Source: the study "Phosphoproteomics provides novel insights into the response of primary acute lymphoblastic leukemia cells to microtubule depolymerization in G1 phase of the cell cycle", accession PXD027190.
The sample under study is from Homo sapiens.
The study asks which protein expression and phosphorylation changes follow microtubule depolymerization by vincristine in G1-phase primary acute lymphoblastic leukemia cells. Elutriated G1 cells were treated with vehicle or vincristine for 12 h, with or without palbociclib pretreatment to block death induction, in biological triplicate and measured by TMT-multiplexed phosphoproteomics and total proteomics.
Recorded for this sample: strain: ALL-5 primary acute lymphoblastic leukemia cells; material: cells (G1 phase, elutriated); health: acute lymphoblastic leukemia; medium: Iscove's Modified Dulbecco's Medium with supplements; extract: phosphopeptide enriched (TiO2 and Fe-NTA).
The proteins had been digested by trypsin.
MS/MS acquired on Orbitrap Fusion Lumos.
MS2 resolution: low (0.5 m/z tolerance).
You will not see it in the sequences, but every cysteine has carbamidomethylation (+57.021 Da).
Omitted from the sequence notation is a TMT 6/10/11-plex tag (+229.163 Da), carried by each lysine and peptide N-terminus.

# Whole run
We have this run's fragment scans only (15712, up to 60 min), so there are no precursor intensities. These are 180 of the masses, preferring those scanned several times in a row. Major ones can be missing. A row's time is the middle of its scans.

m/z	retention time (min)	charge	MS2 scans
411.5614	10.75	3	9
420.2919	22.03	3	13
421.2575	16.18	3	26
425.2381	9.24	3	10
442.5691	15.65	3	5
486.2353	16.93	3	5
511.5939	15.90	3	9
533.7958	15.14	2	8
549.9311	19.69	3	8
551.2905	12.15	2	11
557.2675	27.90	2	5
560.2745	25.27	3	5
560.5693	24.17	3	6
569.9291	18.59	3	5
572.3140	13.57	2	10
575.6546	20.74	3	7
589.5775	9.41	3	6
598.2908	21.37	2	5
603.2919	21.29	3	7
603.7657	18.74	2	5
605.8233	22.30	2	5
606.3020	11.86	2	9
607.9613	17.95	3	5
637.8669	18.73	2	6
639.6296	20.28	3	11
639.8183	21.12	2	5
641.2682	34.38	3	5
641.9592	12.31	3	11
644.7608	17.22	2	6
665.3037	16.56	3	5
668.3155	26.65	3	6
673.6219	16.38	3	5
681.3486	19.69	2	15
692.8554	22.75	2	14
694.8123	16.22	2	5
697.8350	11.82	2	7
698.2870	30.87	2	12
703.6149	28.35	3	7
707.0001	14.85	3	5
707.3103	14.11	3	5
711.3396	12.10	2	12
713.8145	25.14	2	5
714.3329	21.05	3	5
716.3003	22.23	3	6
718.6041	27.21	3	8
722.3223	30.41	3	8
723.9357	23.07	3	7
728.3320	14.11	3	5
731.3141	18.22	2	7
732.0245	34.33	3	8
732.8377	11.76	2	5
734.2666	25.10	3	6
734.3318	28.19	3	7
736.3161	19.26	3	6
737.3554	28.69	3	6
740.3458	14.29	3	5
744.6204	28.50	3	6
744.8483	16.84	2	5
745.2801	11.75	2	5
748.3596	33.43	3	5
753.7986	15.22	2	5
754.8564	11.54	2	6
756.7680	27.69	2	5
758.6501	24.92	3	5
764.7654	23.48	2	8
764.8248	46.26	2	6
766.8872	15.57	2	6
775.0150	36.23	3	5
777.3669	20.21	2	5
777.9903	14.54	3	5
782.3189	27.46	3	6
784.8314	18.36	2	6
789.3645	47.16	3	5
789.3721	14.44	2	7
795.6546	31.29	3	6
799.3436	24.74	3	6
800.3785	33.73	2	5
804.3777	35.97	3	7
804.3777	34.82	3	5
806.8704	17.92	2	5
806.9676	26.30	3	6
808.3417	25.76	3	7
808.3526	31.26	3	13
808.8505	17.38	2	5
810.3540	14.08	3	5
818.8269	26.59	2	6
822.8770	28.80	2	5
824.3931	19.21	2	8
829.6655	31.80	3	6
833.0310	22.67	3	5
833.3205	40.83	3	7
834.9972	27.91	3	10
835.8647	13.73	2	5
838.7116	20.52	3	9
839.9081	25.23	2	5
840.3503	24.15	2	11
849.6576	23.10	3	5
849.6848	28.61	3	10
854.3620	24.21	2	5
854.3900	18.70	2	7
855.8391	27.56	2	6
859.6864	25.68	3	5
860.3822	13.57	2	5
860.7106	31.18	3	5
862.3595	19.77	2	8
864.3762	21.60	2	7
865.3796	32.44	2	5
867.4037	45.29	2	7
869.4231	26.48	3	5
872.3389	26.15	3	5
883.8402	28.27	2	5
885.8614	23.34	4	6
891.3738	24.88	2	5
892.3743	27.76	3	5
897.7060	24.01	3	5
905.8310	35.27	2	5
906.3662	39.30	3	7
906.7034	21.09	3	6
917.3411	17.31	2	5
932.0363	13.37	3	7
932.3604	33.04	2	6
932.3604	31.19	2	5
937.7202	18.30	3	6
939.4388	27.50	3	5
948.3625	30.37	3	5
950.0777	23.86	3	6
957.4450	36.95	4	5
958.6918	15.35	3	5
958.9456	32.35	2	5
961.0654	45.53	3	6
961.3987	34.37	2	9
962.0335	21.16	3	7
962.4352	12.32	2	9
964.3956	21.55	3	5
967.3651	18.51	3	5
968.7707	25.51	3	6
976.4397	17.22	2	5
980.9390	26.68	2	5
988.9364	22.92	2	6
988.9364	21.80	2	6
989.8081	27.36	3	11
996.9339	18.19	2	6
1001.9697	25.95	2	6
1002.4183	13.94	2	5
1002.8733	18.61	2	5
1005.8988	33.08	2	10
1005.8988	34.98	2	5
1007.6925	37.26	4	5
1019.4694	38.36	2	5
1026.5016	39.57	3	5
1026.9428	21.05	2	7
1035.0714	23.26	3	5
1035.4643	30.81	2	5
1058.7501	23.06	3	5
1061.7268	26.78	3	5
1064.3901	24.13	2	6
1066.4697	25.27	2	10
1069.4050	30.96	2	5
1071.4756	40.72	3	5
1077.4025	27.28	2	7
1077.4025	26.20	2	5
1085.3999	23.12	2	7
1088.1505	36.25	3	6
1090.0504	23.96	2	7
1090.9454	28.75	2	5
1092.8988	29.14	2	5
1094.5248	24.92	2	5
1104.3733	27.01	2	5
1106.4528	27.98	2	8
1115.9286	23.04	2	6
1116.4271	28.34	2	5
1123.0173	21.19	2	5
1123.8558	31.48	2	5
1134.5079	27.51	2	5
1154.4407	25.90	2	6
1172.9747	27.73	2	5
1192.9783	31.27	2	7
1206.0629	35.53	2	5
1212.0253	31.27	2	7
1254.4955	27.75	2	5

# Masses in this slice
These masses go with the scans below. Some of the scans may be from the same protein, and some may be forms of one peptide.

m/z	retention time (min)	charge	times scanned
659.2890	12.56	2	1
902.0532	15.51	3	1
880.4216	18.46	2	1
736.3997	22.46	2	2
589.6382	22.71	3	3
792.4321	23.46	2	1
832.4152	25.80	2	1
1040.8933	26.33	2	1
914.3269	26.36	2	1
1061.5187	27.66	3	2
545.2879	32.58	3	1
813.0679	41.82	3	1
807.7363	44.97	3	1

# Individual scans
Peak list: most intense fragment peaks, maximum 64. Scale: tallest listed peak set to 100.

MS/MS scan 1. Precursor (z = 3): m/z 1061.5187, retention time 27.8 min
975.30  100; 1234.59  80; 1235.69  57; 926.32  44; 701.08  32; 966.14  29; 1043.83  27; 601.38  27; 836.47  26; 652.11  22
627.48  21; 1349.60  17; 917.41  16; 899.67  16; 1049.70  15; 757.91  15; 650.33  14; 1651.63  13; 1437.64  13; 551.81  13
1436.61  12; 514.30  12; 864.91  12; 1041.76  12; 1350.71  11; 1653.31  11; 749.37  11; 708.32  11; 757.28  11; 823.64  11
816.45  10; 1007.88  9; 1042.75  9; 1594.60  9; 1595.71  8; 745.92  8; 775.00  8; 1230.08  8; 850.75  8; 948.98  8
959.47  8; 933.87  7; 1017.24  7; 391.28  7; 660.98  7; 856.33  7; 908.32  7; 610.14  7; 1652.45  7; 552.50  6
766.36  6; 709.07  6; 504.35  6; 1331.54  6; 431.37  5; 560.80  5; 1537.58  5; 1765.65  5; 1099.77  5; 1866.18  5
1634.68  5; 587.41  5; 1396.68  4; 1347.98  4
Likeliest peptide: S[+79.9663]QSLPHSATVTLGGTSDPSTLSSSALSER (0.50) or SQS[+79.9663]LPHSATVTLGGTSDPSTLSSSALSER (0.45)
Peak annotations for the leading candidate:
391.28,y3
431.37,b6-H3PO4^2
504.35,y4
514.30,b3-H3PO4
560.80,b9-H3PO4^2
660.98,b11-H3PO4^2
701.08,b11-H2O^2
708.32,b4-NH3
745.92,b13-H3PO4^2
749.37,y7
766.36,b12^2
823.64,b14^2
836.47,y8
864.91,b15-H2O^2
908.32,b16-H2O^2
917.41,b16^2
926.32,b17-H3PO4^2
933.87,y19^2
959.47,b6
966.14,b17-H2O^2
975.30,b17^2
1230.08,y25^2
1234.59,y12
1235.69,y12+i
1347.98,b26-H3PO4^2
1349.60,y13
1350.71,y13+i
1396.68,b26^2
1436.61,y14
1437.64,y14+i
1537.58,y15
1594.60,y16
1595.71,y16+i
1634.68,y17-NH3
1651.63,y17
1652.45,y17+i

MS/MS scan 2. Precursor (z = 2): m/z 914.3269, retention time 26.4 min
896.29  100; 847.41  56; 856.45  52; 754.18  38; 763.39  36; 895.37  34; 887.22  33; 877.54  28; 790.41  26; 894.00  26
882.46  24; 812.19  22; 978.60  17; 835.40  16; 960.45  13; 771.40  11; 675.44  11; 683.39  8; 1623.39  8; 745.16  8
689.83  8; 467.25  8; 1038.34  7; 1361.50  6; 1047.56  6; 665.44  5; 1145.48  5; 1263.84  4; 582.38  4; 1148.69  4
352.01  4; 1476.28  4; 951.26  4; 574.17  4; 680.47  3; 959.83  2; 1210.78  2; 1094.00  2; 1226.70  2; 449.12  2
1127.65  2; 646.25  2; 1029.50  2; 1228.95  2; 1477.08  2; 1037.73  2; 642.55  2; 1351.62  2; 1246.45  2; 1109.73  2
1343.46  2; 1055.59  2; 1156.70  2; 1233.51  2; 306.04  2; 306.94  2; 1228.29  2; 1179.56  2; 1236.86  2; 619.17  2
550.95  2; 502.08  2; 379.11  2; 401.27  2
Likeliest peptide: NDDTDSTS[+79.9663]TDDM[+15.9949]W (0.80) or NDDTDST[+79.9663]STDDM[+15.9949]W (0.15)
Peak annotations for the leading candidate:
352.01,y2
449.12,y3-H2O
467.25,y3
574.17,b3
582.38,y4
665.44,y5-H2O
675.44,b4
683.39,y5
763.39,b12-H3PO4^2
790.41,b5
877.54,b6
951.26,y7
960.45,b7-H2O
978.60,b7
1038.34,y8
1047.56,b8-H3PO4
1055.59,y9-H3PO4
1127.65,b8-H2O
1145.48,b8
1148.69,b9-H3PO4
1263.84,b10-H3PO4
1361.50,b10
1623.39,b12

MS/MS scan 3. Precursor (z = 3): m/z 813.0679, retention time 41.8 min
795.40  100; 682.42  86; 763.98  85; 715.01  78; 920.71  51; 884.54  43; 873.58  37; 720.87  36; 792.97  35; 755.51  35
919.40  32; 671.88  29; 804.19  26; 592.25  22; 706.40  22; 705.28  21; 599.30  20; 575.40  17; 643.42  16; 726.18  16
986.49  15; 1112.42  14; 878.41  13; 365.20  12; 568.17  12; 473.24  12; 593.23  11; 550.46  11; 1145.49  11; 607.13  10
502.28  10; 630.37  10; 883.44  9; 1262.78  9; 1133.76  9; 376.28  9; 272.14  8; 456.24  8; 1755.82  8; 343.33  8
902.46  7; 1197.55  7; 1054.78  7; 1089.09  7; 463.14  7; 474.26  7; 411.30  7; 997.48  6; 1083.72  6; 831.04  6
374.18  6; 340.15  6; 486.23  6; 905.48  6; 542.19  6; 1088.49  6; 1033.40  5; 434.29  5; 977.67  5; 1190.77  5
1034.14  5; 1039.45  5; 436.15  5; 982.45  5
Likeliest peptide: M[+15.9949]VVS[+79.9663]MPNLQDIAMPELAPR (0.85) or MVVS[+79.9663]M[+15.9949]PNLQDIAMPELAPR (0.10)
Peak annotations for the leading candidate:
272.14,y2
343.33,y3
456.24,y4
550.46,b8-H3PO4^2
575.40,b3
599.30,b8^2
671.88,b10-H3PO4^2
682.42,y6
720.87,b10^2
763.98,b12-H3PO4^2
804.19,b12-H2O^2
873.58,b5
878.41,b13^2
884.54,y8
986.49,b7-H3PO4
997.48,y9
1197.55,b8
1755.82,b13

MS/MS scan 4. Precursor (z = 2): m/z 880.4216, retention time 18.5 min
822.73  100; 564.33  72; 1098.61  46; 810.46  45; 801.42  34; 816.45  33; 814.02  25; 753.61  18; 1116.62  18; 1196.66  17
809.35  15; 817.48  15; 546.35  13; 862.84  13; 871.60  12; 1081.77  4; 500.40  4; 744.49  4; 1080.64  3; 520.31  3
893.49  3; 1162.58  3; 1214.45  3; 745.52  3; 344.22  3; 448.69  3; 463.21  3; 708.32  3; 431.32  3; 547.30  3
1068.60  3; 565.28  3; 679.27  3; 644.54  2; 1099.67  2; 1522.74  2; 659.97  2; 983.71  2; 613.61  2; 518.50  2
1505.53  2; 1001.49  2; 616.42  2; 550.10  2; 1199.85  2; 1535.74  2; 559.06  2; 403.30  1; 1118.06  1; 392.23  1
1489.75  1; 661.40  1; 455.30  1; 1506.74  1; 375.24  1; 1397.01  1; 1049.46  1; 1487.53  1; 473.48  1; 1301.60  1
Likeliest peptide: NSS[+79.9663]LRLTDTAGCR (0.95) or NS[+79.9663]SLRLTDTAGCR (0.05)
Peak annotations for the leading candidate:
344.22,b1
392.23,y3
403.30,a2
431.32,b2
463.21,y4
500.40,b3-H3PO4
546.35,y5-H2O
564.33,y5
565.28,y5+i
659.97,y12-H3PO4^2
679.27,y6
744.49,b12-H3PO4^2
871.60,p-H2O^2
893.49,y8
983.71,b7-H3PO4
1081.77,b7
1098.61,b8-H3PO4
1099.67,b8-H3PO4+i
1162.58,y10
1196.66,b8

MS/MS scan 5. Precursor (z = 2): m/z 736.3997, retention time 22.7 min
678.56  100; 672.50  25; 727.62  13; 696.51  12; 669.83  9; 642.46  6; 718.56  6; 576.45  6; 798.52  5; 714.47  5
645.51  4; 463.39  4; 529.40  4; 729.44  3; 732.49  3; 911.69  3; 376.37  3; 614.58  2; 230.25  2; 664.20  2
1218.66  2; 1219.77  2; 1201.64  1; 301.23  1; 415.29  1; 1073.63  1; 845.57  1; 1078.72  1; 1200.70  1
Likeliest peptide: ANNLSS[+79.9663]LSK (0.95)
Peak annotations:
301.23,b1
376.37,y1
415.29,b2
463.39,y2
529.40,b3
576.45,y3
614.58,a4
642.46,b4
645.51,y4-H3PO4
727.62,p-H2O^2
729.44,b5
732.49,y5-H3PO4
798.52,b6-H3PO4
845.57,y6-H3PO4
911.69,b7-H3PO4
1073.63,y8-H3PO4

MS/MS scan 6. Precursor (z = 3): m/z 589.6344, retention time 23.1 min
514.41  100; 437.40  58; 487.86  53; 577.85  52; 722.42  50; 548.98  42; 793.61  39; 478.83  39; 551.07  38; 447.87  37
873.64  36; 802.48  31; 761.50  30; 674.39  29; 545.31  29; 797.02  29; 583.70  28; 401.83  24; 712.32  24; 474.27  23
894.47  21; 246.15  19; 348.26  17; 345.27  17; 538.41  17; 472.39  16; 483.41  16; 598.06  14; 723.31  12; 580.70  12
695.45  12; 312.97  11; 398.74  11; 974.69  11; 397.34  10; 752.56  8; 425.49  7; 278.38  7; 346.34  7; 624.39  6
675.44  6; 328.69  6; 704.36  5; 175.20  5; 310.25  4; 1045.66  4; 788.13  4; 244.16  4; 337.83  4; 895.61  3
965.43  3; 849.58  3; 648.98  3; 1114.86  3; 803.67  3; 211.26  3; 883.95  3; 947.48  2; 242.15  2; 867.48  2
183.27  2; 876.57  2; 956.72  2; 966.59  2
Likeliest peptide: ELSDQATAS[+79.9663]PIVAR (0.99)
Peak annotations:
175.20,y1
246.15,y2
278.38,y5^2
312.97,y6-H3PO4^2
345.27,y3
348.26,y7-H3PO4^2
397.34,y7^2
398.74,y8-H3PO4^2
401.83,b5^2
447.87,y8^2
472.39,b2
474.27,y9-H2O^2
478.83,b7-H2O^2
483.41,y9^2
487.86,b7^2
514.41,b8-H2O^2
538.41,y5-NH3 or y10-H2O^2
583.70,p-H2O^3
598.06,b9-H2O^2
624.39,y6-H3PO4
674.39,b4
675.44,b4+i
695.45,y7-H3PO4
704.36,y6-H2O
712.32,b11^2 or b12-H3PO4^2
722.42,y6
723.31,y6+i
752.56,b12-H2O^2
761.50,b12^2
788.13,b13-H2O^2
793.61,y7
797.02,b13^2
802.48,b5
803.67,b5+i
867.48,y9-H3PO4
873.64,b6
876.57,y8-H2O
894.47,y8
895.61,y8+i
947.48,y9-H2O
965.43,y9
966.59,y9+i
974.69,b7
1045.66,b8

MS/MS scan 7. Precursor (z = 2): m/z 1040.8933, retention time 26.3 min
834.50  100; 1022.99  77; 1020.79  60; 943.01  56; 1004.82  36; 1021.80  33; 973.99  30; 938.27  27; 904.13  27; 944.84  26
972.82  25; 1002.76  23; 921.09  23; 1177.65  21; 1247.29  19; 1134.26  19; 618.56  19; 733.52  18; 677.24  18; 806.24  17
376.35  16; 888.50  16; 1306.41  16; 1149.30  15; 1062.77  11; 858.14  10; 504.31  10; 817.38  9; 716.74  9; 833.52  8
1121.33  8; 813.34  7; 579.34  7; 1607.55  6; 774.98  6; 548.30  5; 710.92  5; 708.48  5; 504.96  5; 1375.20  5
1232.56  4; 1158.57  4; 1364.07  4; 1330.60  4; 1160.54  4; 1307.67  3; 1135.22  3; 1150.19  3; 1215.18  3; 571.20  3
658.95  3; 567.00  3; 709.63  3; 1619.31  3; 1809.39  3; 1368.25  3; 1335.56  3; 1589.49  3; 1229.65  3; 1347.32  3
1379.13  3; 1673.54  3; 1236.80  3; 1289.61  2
Likeliest peptide: no reliable match

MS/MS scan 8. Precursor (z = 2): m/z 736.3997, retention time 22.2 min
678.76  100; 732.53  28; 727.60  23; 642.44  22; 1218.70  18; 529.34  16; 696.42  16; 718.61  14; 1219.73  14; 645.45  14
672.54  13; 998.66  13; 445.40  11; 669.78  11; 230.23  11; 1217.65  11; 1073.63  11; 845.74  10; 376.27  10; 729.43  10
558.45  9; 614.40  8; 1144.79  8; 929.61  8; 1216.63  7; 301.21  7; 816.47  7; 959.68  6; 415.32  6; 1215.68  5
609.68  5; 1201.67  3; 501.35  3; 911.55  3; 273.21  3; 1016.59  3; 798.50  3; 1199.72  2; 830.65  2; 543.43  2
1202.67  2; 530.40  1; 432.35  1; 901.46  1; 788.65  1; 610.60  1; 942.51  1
Same precursor as scan 5 and at about the same time. A modification may sit on another residue here, which would move the fragments between the two sites. The peaks in common include that scan's b1, b2, b3, b4, b5 and y1.
Likeliest peptide: ANNLSSLS[+79.9663]K (0.99)
Peak annotations:
273.21,a1
301.21,b1
376.27,y1
415.32,b2
445.40,y2-H3PO4
501.35,a3
529.34,b3
530.40,b3+i
558.45,y3-H3PO4
614.40,a4
642.44,b4
645.45,y4-H3PO4
727.60,p-H2O^2
729.43,b5
732.53,y5-H3PO4
798.50,b6-H2O
816.47,b6
830.65,y5
911.55,b7-H2O
929.61,b7
959.68,y7-H3PO4
998.66,b8-H3PO4
1073.63,y8-H3PO4

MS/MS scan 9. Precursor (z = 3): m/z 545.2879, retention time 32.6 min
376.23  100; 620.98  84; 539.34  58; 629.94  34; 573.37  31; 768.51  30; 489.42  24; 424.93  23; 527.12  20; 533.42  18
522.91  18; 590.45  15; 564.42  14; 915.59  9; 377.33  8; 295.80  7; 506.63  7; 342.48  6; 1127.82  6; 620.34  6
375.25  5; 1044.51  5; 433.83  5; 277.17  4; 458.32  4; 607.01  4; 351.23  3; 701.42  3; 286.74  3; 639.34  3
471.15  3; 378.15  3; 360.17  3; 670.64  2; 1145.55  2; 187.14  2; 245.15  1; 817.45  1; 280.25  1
Likeliest peptide: S[+79.9663]ELEFETLK (0.98)
Peak annotations:
295.80,y3^2
351.23,y4-H2O^2
360.17,y4^2
376.23,y1
377.33,y1+i
424.93,y5-H2O^2
433.83,y5^2
458.32,b5^2
489.42,y2
522.91,b6^2
539.34,p-H2O^3
564.42,b7-H2O^2
573.37,b7^2
590.45,y3
620.98,b8-H2O^2
629.94,b8^2
639.34,b3
701.42,y4-H2O
768.51,b4
817.45,b5-H3PO4
915.59,b5
1044.51,b6
1145.55,b7

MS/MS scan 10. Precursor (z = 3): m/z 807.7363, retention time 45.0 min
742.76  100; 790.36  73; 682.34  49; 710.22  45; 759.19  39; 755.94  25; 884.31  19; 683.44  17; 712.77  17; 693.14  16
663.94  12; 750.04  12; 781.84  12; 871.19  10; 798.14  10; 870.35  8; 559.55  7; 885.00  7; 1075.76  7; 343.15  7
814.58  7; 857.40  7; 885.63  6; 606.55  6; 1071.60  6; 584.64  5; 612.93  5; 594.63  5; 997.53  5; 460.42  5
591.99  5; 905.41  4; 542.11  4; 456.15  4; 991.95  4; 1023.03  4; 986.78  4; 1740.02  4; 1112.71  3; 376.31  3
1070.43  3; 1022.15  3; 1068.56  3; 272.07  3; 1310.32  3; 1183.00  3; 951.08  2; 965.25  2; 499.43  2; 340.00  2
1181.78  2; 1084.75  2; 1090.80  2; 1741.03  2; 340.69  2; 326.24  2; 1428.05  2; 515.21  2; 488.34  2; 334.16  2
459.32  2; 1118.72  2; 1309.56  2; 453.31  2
Against scan 3, the neutral mass is about 15.99 Da lighter. The peaks in common include that scan's y2, y3, y4, y6, y8 and y9. Shifted by that mass, divided by the ion's charge: that scan's b5 to 857.40, b10^2 to 712.77.
Likeliest peptide: MVVS[+79.9663]MPNLQDIAMPELAPR (0.99)
Peak annotations:
272.07,y2
326.24,y3-NH3
343.15,y3
456.15,y4
460.42,b2
499.43,y9^2
606.55,b9-H3PO4^2
663.94,b10-H3PO4^2
682.34,y6
683.44,y6+i
712.77,b10^2
755.94,b12-H3PO4^2
759.19,b5-H3PO4
857.40,b5
870.35,b13^2 or b14-H3PO4^2
884.31,y8
997.53,y9
1022.15,y18-H2O^2
1068.56,b7
1112.71,y10
1309.56,b9

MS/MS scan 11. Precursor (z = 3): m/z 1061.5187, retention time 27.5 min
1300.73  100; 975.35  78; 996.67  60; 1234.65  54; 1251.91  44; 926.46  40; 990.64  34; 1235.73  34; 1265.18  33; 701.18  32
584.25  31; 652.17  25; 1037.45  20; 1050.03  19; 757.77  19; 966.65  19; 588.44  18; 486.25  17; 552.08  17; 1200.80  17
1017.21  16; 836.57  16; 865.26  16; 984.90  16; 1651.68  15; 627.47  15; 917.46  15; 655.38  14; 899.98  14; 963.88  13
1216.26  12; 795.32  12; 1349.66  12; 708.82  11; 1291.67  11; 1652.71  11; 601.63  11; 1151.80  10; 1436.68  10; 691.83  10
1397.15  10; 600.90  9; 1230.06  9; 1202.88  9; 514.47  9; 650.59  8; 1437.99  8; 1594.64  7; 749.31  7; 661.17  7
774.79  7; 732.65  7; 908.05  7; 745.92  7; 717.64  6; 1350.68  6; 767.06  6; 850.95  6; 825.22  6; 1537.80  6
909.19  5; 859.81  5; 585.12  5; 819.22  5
Likeliest peptide: SQS[+79.9663]LPHSATVTLGGTSDPSTLSSSALSER (0.25) or SQSLPHSAT[+79.9663]VTLGGTSDPSTLSSSALSER (0.25) or SQSLPHSATVT[+79.9663]LGGTSDPSTLSSSALSER (0.20) or S[+79.9663]QSLPHSATVTLGGTSDPSTLSSSALSER (0.10)
Peak annotations for the leading candidate:
486.25,y4-H2O
584.25,a3
627.47,b4-H3PO4
661.17,b11-H3PO4^2
717.64,b12-H3PO4^2
745.92,b13-H3PO4^2
749.31,y7
774.79,b14-H3PO4^2
795.32,b13^2
825.22,b15-H3PO4^2
836.57,y8
917.46,b16^2
926.46,b17-H3PO4^2
975.35,b17^2
1230.06,y25^2
1234.65,y12
1235.73,y12+i
1349.66,y13
1350.68,y13+i
1397.15,b26^2
1436.68,y14
1537.80,y15
1594.64,y16
1651.68,y17
1652.71,y17+i

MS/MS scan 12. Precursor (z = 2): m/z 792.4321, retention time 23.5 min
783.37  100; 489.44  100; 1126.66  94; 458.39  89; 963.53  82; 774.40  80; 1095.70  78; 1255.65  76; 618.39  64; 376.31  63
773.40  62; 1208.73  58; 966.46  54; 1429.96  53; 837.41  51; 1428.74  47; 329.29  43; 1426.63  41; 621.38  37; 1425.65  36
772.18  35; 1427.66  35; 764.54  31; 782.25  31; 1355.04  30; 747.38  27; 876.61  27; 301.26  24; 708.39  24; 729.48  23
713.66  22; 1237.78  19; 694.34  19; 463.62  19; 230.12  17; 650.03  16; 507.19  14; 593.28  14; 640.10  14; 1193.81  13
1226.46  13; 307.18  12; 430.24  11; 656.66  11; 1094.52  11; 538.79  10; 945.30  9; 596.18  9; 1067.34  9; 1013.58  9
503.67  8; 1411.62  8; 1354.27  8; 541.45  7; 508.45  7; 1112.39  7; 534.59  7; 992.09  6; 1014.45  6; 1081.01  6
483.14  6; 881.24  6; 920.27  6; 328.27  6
Likeliest peptide: VEYSEEELK (0.99)
Peak annotations:
301.26,a1
329.29,b1
376.31,y1
430.24,a2
458.39,b2
489.44,y2
593.28,a3
618.39,y3
621.38,b3
708.39,b4
729.48,y4-H2O
747.38,y4
783.37,p-H2O^2
837.41,b5
876.61,y5
963.53,y6
966.46,b6
1126.66,y7
1208.73,b8
1255.65,y8

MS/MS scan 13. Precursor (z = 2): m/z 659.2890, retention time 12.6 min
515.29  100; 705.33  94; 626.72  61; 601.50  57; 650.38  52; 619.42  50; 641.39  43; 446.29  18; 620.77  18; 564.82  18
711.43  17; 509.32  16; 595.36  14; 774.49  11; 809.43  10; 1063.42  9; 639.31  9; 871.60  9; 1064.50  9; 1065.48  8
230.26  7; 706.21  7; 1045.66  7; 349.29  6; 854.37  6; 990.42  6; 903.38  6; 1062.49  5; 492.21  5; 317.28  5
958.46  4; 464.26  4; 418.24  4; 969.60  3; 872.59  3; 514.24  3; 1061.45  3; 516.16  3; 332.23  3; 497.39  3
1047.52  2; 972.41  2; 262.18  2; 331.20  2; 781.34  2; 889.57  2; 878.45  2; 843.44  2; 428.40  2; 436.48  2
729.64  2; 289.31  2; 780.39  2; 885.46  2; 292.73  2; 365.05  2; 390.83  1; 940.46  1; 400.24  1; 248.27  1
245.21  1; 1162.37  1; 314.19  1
Likeliest peptide: SES[+79.9663]PVCSSR (0.99)
Peak annotations:
262.18,y2
289.31,a1
317.28,b1
331.20,y3-H2O
332.23,y3-NH3
349.29,y3
418.24,a2
446.29,b2
509.32,y4
515.29,b3-H3PO4
516.16,b3-H3PO4+i
595.36,b3-H2O
650.38,p-H2O^2
705.33,y6
706.21,y6+i
711.43,b5-H3PO4
774.49,y7-H3PO4
781.34,a5
809.43,b5
854.37,y7-H2O
871.60,b6-H3PO4
872.59,b6-H3PO4+i
903.38,y8-H3PO4
958.46,b7-H3PO4
969.60,b6
1045.66,b8-H3PO4

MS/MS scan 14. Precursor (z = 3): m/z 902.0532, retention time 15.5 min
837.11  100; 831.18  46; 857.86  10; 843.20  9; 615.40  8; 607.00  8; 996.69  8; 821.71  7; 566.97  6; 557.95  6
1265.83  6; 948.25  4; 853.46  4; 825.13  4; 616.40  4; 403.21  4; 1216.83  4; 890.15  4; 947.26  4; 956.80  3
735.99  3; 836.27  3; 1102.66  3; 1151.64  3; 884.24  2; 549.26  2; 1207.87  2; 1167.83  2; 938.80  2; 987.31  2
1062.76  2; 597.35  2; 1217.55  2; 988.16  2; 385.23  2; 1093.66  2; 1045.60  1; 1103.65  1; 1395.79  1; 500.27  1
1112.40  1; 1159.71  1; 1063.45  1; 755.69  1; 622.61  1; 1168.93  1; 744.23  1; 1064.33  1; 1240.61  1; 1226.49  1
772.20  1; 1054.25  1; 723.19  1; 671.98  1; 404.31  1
Likeliest peptide: RTEARSS[+79.9663]DEENGPPSS[+79.9663]PDLDR (0.50) or RTEARS[+79.9663]SDEENGPPSS[+79.9663]PDLDR (0.35) or RTEARSS[+79.9663]DEENGPPS[+79.9663]SPDLDR (0.05) or RT[+79.9663]EARSSDEENGPPSS[+79.9663]PDLDR (0.05)
Peak annotations for the leading candidate:
403.21,y3
404.31,y3+i
549.26,b7^2
557.95,b8-H3PO4^2
607.00,b8^2
615.40,y5
735.99,b10^2
821.71,b12^2
843.20,b5
948.25,y8-H2O
996.69,b16-H3PO4^2
1102.66,b18-H3PO4^2
1207.87,b19^2
1216.83,b20-H3PO4^2

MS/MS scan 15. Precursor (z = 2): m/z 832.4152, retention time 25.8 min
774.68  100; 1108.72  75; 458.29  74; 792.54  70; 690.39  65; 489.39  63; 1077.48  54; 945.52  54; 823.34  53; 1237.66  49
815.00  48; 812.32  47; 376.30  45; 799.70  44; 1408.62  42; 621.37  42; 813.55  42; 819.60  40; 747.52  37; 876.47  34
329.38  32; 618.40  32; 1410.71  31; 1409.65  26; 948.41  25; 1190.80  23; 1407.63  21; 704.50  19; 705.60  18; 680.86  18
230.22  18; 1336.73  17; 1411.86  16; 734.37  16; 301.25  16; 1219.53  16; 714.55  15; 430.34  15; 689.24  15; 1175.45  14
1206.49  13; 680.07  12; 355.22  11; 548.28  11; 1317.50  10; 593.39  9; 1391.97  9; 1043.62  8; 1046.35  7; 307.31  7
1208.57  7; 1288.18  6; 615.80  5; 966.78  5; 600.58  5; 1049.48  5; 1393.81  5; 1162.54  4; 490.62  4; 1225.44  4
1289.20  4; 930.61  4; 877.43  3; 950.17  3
Relative to scan 12, the neutral mass is about 79.97 Da heavier. Shared peaks include scan 12's b1, b2, b3, y1, y2, y3, y4 and y5. Shifted by that mass: scan 12's b6 to 1046.35, y6 to 1043.62, y7 to 1206.49.
Likeliest peptide: VEYS[+79.9663]EEELK (0.99)
Peak annotations:
301.25,a1
329.38,b1
376.30,y1
430.34,a2
458.29,b2
489.39,y2
593.39,a3
618.40,y3
621.37,b3
690.39,b4-H3PO4
747.52,y4
823.34,p-H2O^2
876.47,y5
877.43,y5+i
945.52,y6-H3PO4
948.41,b6-H3PO4
1043.62,y6
1046.35,b6
1077.48,b7-H3PO4
1108.72,y7-H3PO4
1175.45,b7
1206.49,y7
1237.66,y8-H3PO4

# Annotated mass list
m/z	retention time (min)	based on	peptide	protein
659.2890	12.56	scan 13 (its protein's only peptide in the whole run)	SES[+79.9663]PVCSSR	ELL2 (rests on one peptide)
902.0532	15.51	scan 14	RTEARSS[+79.9663]DEENGPPSS[+79.9663]PDLDR (site uncertain)	AKT1S1
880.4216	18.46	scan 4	NSS[+79.9663]LRLTDTAGCR (site uncertain)	DENND3
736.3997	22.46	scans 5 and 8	ANNLSSLS[+79.9663]K	SEC22B
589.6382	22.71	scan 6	ELSDQATAS[+79.9663]PIVAR	WDR44
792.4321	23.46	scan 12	VEYSEEELK	XRCC6
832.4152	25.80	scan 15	VEYS[+79.9663]EEELK	XRCC6
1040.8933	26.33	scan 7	no label	-
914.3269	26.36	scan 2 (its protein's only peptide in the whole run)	NDDTDSTS[+79.9663]TDDM[+15.9949]W (site uncertain)	PPM1A (rests on one peptide)
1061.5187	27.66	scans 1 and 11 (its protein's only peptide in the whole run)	S[+79.9663]QSLPHSATVTLGGTSDPSTLSSSALSER (site uncertain)	TBC1D22A (rests on one peptide)
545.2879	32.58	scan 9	S[+79.9663]ELEFETLK	WDR44
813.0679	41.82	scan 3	M[+15.9949]VVS[+79.9663]MPNLQDIAMPELAPR (site uncertain)	DENND3
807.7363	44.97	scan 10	MVVS[+79.9663]MPNLQDIAMPELAPR	DENND3

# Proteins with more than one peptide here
- Scans 3, 4 and 10: 2 peptides of DENN domain-containing protein 3 (DENND3, A2RUS2). These scans cover residues 469-500 of its 1198 residues.
- Scans 6 and 9: 2 peptides of WD repeat-containing protein 44 (WDR44, Q5JSH3). These scans cover residues 88-101 and 262-270 of its 913 residues.